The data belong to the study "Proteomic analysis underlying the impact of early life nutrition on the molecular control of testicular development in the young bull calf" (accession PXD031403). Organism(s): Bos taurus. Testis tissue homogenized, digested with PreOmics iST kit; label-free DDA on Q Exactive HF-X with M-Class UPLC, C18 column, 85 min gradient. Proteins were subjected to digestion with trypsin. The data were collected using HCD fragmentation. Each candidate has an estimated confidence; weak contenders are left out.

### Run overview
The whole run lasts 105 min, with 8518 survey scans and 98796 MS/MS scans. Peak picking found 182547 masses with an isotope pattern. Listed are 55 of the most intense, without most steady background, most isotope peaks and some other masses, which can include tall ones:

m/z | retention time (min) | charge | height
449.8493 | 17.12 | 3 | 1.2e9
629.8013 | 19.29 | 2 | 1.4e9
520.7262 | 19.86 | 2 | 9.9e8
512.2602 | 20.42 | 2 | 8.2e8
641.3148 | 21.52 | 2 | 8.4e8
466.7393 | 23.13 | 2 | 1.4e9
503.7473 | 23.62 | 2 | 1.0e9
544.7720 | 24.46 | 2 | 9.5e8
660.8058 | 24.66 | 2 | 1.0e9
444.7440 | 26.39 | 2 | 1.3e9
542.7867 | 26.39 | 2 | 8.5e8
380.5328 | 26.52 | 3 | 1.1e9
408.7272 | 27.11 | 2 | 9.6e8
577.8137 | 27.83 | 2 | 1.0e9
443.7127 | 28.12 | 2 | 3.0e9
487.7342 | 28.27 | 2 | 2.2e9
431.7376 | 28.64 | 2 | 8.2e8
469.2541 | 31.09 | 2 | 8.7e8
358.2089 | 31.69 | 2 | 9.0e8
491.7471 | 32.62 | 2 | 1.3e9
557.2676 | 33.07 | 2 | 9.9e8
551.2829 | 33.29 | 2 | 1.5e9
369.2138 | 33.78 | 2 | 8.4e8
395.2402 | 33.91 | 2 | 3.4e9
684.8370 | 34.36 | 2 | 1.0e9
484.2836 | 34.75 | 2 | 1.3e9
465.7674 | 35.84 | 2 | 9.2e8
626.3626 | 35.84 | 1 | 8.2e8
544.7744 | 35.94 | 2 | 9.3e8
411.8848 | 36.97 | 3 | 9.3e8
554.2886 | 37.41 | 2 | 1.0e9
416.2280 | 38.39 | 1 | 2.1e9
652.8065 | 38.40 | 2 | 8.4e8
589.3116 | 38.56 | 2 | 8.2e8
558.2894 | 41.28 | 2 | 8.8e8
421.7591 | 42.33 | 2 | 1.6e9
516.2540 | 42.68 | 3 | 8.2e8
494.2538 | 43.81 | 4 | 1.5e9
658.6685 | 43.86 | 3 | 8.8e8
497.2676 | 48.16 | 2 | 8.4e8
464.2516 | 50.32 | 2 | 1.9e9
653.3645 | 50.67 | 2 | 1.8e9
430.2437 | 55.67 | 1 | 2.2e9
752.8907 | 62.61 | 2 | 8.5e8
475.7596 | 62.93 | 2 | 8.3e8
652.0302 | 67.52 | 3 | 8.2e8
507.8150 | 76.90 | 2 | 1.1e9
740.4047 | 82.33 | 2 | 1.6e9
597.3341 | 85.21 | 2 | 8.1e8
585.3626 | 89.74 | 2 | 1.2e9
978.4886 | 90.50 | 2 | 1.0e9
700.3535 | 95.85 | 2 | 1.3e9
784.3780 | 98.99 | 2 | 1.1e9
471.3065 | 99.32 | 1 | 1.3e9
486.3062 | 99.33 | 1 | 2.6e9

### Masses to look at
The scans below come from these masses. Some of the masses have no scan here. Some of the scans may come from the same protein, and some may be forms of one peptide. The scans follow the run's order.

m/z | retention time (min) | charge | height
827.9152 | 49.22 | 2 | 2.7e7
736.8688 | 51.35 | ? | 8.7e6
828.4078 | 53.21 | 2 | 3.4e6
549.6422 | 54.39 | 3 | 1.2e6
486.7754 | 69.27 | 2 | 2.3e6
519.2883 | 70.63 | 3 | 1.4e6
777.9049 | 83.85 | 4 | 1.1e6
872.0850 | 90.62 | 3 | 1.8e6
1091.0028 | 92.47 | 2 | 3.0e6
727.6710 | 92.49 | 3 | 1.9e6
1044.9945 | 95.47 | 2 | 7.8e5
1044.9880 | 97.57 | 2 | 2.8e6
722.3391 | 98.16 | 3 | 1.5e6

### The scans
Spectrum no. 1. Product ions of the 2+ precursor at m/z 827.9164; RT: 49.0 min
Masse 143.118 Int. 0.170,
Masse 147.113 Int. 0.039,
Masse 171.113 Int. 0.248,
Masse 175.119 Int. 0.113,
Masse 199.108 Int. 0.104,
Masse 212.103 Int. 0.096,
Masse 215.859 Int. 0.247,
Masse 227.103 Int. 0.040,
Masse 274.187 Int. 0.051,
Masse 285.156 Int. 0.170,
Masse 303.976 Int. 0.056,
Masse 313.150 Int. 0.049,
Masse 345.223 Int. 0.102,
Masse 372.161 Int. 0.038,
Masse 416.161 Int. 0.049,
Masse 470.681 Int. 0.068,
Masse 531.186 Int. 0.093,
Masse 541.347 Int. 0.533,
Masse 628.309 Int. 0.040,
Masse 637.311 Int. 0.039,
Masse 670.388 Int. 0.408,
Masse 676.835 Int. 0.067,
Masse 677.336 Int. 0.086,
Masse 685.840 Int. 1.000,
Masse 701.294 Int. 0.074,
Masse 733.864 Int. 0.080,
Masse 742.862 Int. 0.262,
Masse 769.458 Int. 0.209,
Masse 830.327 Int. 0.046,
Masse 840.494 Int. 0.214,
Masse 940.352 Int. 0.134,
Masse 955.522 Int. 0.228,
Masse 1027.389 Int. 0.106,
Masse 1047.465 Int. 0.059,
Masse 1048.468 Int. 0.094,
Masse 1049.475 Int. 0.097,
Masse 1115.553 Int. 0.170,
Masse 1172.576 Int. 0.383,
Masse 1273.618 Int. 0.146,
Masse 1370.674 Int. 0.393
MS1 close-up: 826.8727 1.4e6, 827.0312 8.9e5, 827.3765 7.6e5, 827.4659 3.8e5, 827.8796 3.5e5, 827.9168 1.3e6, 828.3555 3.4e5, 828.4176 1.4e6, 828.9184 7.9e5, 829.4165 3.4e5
Leading candidate: AVNPTGC[+57.0215]DAVEPVAVR
Assignment confidence: 0.99
Explained peaks:
- y13++, 685.84
- y5, 541.35
- y6, 670.39
- y13, 1370.67
- y11, 1172.58
- y14++, 742.86
- b2, 171.11
- y9, 955.52
- y8, 840.49
- y7, 769.46
- a2, 143.12
- b3, 285.16
- y10, 1115.55
- y12, 1273.62
- y1, 175.12
- internal PT, 199.11
- y3, 345.22
- internal NP, 212.10
- internal PTGC[+57.0215]D, 531.19
- y13-H2O++ isotope, 677.34
- y13-H2O++, 676.84
- y2, 274.19
- internal PTGC[+57.0215], 416.16
- internal NPT, 313.15
- y12-H2O++, 628.31
- internal EP, 227.10
- y12++, 637.31

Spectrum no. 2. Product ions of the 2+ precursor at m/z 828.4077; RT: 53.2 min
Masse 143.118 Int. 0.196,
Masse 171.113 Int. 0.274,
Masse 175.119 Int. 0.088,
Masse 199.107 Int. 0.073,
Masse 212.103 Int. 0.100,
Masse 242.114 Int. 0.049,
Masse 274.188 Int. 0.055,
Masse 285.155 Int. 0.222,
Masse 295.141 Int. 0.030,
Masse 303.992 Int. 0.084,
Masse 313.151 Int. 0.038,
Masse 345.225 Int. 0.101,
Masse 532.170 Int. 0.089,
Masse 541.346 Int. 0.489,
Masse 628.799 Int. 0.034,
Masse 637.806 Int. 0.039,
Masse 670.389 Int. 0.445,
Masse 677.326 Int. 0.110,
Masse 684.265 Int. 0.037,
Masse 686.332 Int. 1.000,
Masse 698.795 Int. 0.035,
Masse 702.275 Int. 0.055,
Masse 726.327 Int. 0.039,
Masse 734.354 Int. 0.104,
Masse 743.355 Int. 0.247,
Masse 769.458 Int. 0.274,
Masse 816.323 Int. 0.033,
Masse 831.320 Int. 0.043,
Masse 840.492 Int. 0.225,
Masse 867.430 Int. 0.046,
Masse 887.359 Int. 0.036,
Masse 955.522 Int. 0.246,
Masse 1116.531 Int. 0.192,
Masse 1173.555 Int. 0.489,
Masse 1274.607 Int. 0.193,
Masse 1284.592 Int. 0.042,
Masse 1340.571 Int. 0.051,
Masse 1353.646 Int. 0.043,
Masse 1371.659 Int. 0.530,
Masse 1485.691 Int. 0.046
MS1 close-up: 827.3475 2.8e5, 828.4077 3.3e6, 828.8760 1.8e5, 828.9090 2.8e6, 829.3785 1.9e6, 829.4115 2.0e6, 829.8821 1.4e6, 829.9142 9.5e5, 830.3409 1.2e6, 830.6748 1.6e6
Leading candidate: no reliable match

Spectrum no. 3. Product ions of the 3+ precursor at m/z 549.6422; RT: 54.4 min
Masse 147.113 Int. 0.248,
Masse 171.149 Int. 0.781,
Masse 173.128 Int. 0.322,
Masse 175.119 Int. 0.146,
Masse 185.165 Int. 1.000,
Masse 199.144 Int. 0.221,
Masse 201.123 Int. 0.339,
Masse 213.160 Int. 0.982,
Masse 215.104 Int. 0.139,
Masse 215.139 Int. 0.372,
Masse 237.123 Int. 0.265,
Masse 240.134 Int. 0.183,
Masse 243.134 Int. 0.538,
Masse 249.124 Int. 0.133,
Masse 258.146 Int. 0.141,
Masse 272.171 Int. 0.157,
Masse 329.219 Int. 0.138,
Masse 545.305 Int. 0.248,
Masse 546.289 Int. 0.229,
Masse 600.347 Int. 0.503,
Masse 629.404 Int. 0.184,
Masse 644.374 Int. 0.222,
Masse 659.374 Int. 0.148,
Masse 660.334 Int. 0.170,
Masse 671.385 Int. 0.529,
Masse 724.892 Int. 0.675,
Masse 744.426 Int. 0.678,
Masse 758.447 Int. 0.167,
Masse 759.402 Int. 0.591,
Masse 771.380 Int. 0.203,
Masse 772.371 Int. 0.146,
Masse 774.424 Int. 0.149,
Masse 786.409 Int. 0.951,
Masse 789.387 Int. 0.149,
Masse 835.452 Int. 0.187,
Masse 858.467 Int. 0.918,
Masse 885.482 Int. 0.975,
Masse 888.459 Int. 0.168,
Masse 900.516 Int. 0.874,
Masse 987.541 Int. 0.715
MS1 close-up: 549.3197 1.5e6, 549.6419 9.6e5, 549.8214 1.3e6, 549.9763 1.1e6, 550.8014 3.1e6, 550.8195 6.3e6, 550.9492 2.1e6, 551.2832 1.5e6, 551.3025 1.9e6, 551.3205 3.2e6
Leading candidate: VVFEQTK[+57.0215]VIADNVK
Assignment confidence: 0.35
Explained peaks:
- a2, 171.15
- y12++, 724.89
- y1, 147.11
- y5, 546.29
- b2, 199.14
- y7, 758.45
- y13++, 774.42
- y6, 659.37

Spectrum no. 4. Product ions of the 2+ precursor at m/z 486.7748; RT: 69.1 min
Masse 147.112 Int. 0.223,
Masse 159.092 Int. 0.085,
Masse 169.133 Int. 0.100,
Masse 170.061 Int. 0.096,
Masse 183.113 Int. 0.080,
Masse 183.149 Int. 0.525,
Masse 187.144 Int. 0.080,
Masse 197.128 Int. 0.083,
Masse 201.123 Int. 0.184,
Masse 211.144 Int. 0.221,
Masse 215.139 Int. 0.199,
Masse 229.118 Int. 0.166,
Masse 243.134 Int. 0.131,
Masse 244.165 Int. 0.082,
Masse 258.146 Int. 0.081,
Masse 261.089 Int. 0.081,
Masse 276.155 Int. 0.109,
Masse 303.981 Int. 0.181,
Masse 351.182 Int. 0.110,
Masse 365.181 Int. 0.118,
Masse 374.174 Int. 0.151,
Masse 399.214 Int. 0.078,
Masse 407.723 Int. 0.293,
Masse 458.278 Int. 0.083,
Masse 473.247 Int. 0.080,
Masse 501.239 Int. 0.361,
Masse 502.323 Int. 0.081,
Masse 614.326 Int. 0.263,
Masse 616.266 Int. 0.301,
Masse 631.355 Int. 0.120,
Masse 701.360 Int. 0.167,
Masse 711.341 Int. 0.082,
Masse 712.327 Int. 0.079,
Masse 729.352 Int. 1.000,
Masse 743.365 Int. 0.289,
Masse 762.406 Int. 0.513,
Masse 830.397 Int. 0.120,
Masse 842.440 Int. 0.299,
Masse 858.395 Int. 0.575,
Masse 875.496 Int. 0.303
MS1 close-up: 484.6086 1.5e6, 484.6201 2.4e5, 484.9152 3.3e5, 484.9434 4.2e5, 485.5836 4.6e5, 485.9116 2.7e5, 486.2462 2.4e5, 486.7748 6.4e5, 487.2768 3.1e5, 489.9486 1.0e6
Leading candidate: PLMELIEK
Assignment confidence: 0.99
Explained peaks:
- a2, 183.15
- y6, 762.41
- y7, 875.50
- y1, 147.11
- b2, 211.14
- internal LME, 374.17
- y2, 276.16
- y4, 502.32
- y2-H2O, 258.15

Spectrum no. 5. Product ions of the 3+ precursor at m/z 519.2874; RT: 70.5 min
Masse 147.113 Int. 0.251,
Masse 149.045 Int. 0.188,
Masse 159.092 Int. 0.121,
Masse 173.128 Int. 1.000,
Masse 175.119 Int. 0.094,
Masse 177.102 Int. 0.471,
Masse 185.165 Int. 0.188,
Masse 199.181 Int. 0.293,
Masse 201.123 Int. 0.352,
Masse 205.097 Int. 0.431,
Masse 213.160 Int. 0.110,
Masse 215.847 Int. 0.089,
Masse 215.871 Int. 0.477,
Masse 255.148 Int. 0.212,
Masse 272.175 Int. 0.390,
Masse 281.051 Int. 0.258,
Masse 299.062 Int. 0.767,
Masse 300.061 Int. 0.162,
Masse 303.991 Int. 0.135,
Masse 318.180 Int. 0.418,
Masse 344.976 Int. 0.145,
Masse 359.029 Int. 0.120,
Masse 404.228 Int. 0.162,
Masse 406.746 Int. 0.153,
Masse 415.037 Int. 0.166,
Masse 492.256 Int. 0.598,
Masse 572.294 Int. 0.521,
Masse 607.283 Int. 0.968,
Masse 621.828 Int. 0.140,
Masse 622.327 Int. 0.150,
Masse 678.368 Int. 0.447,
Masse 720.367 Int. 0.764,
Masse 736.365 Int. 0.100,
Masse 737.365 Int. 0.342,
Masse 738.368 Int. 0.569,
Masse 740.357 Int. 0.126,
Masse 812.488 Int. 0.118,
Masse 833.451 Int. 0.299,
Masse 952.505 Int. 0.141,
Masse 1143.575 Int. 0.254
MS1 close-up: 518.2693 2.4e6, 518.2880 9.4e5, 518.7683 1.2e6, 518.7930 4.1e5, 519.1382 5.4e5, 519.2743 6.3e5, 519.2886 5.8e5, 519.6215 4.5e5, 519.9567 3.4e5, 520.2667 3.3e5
Leading candidate: TVLVPERELDWAK
Assignment confidence: 0.90
Explained peaks:
- a2, 173.13
- y9++, 572.29
- y11++, 678.37
- b2, 201.12
- y9, 1143.58
- y1, 147.11
- y3, 404.23
- y10++ isotope, 622.33
- y10++, 621.83
- internal PERELD, 740.36
- imm W, 159.09
Likely interfering peptide: GFLIDGYPR, 2+, precursor 519.27. Ions: y1 175.12, b2 205.10, b3 318.18, y4 492.26, y5 607.28, y6 720.37, y7 833.45

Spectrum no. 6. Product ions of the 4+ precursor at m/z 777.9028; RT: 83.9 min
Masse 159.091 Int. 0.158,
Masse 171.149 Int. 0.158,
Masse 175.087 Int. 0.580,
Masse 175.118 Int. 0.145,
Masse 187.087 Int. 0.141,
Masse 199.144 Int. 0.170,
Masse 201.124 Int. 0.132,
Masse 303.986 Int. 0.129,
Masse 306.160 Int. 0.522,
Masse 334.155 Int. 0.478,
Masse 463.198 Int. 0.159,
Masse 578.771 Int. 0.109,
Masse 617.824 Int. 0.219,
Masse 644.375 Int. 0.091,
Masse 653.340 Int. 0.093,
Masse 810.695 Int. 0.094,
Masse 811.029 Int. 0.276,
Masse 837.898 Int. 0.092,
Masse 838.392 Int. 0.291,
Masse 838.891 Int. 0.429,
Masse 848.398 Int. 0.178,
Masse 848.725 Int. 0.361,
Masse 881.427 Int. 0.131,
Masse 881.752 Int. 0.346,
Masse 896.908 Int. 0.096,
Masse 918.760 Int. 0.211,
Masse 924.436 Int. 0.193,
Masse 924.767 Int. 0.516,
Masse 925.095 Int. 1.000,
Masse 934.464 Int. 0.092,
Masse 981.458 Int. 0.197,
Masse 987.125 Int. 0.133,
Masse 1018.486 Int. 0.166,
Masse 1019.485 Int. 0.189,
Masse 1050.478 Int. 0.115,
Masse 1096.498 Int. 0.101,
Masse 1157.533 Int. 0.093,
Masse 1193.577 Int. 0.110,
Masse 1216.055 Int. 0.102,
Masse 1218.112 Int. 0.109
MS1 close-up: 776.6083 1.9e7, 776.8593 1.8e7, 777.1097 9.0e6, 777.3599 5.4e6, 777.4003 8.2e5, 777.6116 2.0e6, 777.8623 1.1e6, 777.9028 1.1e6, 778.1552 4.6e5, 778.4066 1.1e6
Leading candidate: no confident match

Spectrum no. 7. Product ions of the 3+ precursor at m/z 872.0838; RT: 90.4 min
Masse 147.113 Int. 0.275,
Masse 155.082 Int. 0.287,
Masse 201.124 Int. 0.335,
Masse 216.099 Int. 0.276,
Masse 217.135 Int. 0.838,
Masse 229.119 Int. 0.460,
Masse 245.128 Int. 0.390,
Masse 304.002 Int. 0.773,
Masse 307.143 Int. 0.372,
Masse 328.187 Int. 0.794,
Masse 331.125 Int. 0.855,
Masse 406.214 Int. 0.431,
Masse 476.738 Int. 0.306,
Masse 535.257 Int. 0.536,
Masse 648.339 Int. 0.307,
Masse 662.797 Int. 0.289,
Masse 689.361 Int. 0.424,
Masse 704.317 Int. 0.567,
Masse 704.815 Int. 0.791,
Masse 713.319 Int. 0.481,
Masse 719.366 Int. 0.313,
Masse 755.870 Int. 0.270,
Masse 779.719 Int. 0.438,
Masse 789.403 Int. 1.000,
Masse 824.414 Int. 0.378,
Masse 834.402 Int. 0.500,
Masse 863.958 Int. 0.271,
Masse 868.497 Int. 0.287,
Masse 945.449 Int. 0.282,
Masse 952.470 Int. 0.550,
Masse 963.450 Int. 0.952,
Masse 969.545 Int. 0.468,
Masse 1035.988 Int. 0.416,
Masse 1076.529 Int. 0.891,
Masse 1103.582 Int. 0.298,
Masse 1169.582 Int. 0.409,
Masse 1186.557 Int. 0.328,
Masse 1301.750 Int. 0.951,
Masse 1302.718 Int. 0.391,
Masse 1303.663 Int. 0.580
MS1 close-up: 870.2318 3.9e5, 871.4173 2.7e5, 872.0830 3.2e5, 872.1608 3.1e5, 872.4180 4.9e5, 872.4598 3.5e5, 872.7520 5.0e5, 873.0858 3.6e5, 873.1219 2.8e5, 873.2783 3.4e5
Leading candidate: PFPINHGETSDETLLEDAIEVC[+57.0215]K
Assignment confidence: 0.99
Explained peaks:
- y8, 963.45
- y9, 1076.53
- a2, 217.14
- b13-NH3++, 704.82
- b13-H2O++, 704.32
- y4, 535.26
- y7, 834.40
- b13++, 713.32
- internal EV, 229.12
- y3, 406.21
- b2, 245.13
- y2, 307.14
- internal EV-CO, 201.12
- y5, 648.34
- b12++, 662.80
- y8-H2O, 945.45
- y1, 147.11

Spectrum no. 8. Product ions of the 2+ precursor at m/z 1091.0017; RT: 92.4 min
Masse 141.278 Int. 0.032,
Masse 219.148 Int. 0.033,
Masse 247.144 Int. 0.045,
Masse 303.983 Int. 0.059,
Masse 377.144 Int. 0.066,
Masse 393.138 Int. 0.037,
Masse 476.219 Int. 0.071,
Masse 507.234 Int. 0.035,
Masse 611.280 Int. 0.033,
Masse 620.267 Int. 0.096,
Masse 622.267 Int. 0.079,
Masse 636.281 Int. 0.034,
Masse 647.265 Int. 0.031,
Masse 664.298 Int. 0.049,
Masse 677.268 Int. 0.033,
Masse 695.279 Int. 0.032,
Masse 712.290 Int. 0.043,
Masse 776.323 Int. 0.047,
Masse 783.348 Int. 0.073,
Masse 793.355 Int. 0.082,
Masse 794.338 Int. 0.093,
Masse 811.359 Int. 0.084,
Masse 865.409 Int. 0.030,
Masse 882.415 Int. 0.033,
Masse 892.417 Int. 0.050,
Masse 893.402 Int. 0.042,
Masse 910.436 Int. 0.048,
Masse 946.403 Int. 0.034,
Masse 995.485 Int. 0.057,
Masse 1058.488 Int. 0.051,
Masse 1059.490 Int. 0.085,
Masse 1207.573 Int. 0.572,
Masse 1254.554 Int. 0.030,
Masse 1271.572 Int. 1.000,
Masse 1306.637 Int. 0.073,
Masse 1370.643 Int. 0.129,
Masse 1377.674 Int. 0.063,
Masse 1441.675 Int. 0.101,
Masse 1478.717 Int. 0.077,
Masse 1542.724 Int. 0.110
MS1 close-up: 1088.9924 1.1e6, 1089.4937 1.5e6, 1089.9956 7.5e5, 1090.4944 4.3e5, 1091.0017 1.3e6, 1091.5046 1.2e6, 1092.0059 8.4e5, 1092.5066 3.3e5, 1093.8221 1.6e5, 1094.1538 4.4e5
Leading candidate: VFNDYTAVPDLYFENAM[+15.9949]R
Assignment confidence: 0.99
Explained peaks:
- y10, 1271.57
- y10-CH4SO, 1207.57
- y11, 1370.64
- y13, 1542.72
- y12, 1441.68
- b7-NH3, 794.34
- y8, 1059.49
- b7, 811.36
- b7-H2O, 793.36
- y13-CH4SO, 1478.72
- y6, 783.35
- y11-CH4SO, 1306.64
- b4, 476.22
- internal FND, 377.14
- y12-CH4SO, 1377.67
- b8-H2O, 892.42
- b8, 910.44
- b2, 247.14
- b8-NH3, 893.40
- internal NDY, 393.14
- y4, 507.23
- y5, 636.28
- y7, 946.40
- a2, 219.15
- y7-CH4SO, 882.42
- y10-NH3, 1254.55

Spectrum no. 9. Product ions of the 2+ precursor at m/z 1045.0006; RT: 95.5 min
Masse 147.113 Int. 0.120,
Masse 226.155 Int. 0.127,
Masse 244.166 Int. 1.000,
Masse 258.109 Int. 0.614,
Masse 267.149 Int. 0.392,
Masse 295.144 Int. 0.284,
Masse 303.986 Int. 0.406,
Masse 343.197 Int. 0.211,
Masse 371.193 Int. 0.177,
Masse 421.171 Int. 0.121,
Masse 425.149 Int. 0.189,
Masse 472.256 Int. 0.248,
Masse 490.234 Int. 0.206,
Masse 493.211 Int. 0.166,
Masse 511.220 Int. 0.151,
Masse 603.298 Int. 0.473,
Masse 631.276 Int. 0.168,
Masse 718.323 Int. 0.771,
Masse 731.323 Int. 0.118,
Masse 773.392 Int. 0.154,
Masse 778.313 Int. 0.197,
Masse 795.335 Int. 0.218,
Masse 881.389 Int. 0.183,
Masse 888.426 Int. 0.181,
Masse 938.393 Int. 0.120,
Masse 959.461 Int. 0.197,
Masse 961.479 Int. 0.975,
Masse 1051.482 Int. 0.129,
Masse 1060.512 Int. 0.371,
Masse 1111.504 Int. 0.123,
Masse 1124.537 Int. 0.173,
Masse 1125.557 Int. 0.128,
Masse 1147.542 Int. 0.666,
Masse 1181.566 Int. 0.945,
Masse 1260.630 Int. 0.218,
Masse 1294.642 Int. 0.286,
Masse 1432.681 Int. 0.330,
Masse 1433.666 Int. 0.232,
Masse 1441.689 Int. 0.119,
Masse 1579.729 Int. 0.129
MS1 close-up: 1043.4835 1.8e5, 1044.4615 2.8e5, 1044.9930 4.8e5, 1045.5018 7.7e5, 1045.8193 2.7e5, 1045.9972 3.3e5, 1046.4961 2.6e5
Leading candidate: ADAIYNM[+15.9949]IGYPNFIMDPK
Assignment confidence: 0.90
Explained peaks:
- y2, 244.17
- y8, 961.48
- y10, 1181.57
- internal PNFIMD, 718.32
- b3, 258.11
- internal PNFIM, 603.30
- y11, 1294.64
- internal PNFI, 472.26
- b7, 795.34
- a4, 343.20
- y4, 490.23
- b7-NH3, 778.31
- internal YNM[+15.9949], 425.15
- b4, 371.19
- y9, 1124.54
- b6-NH3, 631.28
- y2-H2O, 226.16
- y1, 147.11
- y12, 1441.69

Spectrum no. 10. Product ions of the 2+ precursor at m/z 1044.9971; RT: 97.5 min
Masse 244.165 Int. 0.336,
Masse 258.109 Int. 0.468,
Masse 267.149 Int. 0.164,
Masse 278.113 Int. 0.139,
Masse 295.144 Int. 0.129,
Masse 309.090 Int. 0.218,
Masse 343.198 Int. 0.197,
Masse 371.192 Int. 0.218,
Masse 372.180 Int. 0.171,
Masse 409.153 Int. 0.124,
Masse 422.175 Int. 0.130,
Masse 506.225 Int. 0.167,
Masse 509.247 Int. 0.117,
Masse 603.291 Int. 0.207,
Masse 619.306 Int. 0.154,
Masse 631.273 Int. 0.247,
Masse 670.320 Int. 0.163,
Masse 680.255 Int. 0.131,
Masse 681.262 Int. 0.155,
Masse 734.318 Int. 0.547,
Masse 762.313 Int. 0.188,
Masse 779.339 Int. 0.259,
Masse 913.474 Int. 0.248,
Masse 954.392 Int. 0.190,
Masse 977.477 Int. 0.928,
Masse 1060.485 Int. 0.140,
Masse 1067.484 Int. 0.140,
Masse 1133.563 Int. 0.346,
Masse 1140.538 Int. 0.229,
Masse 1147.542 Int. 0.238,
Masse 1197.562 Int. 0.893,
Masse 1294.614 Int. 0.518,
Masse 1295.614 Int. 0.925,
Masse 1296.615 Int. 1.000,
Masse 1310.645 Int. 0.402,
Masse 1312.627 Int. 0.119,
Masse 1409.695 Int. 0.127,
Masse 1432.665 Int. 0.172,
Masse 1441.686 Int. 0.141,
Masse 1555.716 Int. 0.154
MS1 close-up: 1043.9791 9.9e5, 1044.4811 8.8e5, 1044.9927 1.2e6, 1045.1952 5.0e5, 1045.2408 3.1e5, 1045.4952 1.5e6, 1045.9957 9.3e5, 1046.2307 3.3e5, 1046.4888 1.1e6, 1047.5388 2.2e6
The same precursor as scan 9, but 2 min later. A modification may sit on another residue here, which would move the fragments between the two sites. Shared peaks include that scan's b3, b4, y2 and y12.
Leading candidate: ADAIYNMIGYPNFIM[+15.9949]DPK
Assignment confidence: 0.99
Explained peaks:
- y8, 977.48
- y10, 1197.56
- internal PNFIM[+15.9949]D, 734.32
- b3, 258.11
- y11, 1310.65
- y10-CH4SO, 1133.56
- y2, 244.17
- b7, 779.34
- y8-CH4SO, 913.47
- b6-NH3, 631.27
- y9, 1140.54
- b4, 371.19
- a4, 343.20
- b7-NH3, 762.31
- y4, 506.23
- y13, 1555.72
- y5, 619.31
- y12, 1441.69
- internal YN, 278.11
- internal YNM, 409.15

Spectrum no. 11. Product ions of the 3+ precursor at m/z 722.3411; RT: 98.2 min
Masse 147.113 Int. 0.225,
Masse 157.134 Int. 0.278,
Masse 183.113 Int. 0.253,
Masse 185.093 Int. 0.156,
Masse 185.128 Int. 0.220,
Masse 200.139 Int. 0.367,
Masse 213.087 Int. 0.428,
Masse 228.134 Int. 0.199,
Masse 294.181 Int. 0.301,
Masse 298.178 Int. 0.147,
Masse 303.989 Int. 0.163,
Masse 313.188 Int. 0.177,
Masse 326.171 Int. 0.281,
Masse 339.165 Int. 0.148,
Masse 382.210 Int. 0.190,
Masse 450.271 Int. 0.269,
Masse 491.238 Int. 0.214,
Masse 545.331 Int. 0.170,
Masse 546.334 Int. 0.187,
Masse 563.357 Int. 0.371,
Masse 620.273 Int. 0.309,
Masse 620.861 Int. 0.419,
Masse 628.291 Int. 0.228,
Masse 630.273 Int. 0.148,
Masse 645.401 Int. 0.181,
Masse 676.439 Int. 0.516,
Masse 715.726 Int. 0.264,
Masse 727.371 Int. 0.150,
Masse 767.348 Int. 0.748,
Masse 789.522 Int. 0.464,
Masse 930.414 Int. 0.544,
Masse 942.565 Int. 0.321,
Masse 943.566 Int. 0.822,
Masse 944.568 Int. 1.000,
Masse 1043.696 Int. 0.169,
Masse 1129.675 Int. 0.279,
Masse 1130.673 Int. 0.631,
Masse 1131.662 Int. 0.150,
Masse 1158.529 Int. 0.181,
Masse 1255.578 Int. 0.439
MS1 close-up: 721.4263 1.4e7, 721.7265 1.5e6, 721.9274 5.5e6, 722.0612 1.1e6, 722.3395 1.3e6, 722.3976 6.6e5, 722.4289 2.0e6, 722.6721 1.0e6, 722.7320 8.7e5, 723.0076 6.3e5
Compared with scan 8, this peptide measures about 15.99 Da lighter. Shifted by that mass: scan 8's y4 to 491.24, y6 to 767.35, y7 to 930.41, y10 to 1255.58.
Leading candidate: VFNDYTAVPDLYFENAMR
Assignment confidence: 0.90
Explained peaks:
- y6, 767.35
- y7, 930.41
- y10, 1255.58
- y5, 620.27
- internal PDL, 326.17
- y10++, 628.29
- y4, 491.24
- y9, 1158.53
Likely interfering peptide: QVQEFLKDGDDVIIIGVFK, 3+, precursor 721.73. Ions: y1 147.11, b2 228.13, y2 294.18, y4 450.27, y5 563.36, y6 676.44, y7 789.52

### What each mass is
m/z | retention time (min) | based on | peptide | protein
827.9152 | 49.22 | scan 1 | AVNPTGC[+57.0215]DAVEPVAVR | BTHRG
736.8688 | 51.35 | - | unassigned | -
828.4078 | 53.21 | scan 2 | unassigned | -
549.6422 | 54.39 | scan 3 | VVFEQTK[+57.0215]VIADNVK (only a guess) | TPI1, if the peptide is right
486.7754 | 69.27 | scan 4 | PLMELIEK | ECE1
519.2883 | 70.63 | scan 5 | TVLVPERELDWAK | SFXN2
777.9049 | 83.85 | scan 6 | unassigned | -
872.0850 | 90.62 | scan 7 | PFPINHGETSDETLLEDAIEVC[+57.0215]K | UCHL3
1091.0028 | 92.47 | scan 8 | VFNDYTAVPDLYFENAM[+15.9949]R | ECE1
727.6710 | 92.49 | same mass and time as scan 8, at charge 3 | VFNDYTAVPDLYFENAM[+15.9949]R | ECE1
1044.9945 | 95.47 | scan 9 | ADAIYNM[+15.9949]IGYPNFIMDPK | ECE1
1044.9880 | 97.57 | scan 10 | ADAIYNMIGYPNFIM[+15.9949]DPK | ECE1
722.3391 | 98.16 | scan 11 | VFNDYTAVPDLYFENAMR | ECE1

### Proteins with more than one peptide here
- Scans 4, 8, 9, 10 and 11: 3 peptides of Endothelin-converting enzyme 1 (ECE1, P42891). These scans cover residues 182-189, 481-498 and 503-520 of its 754 residues.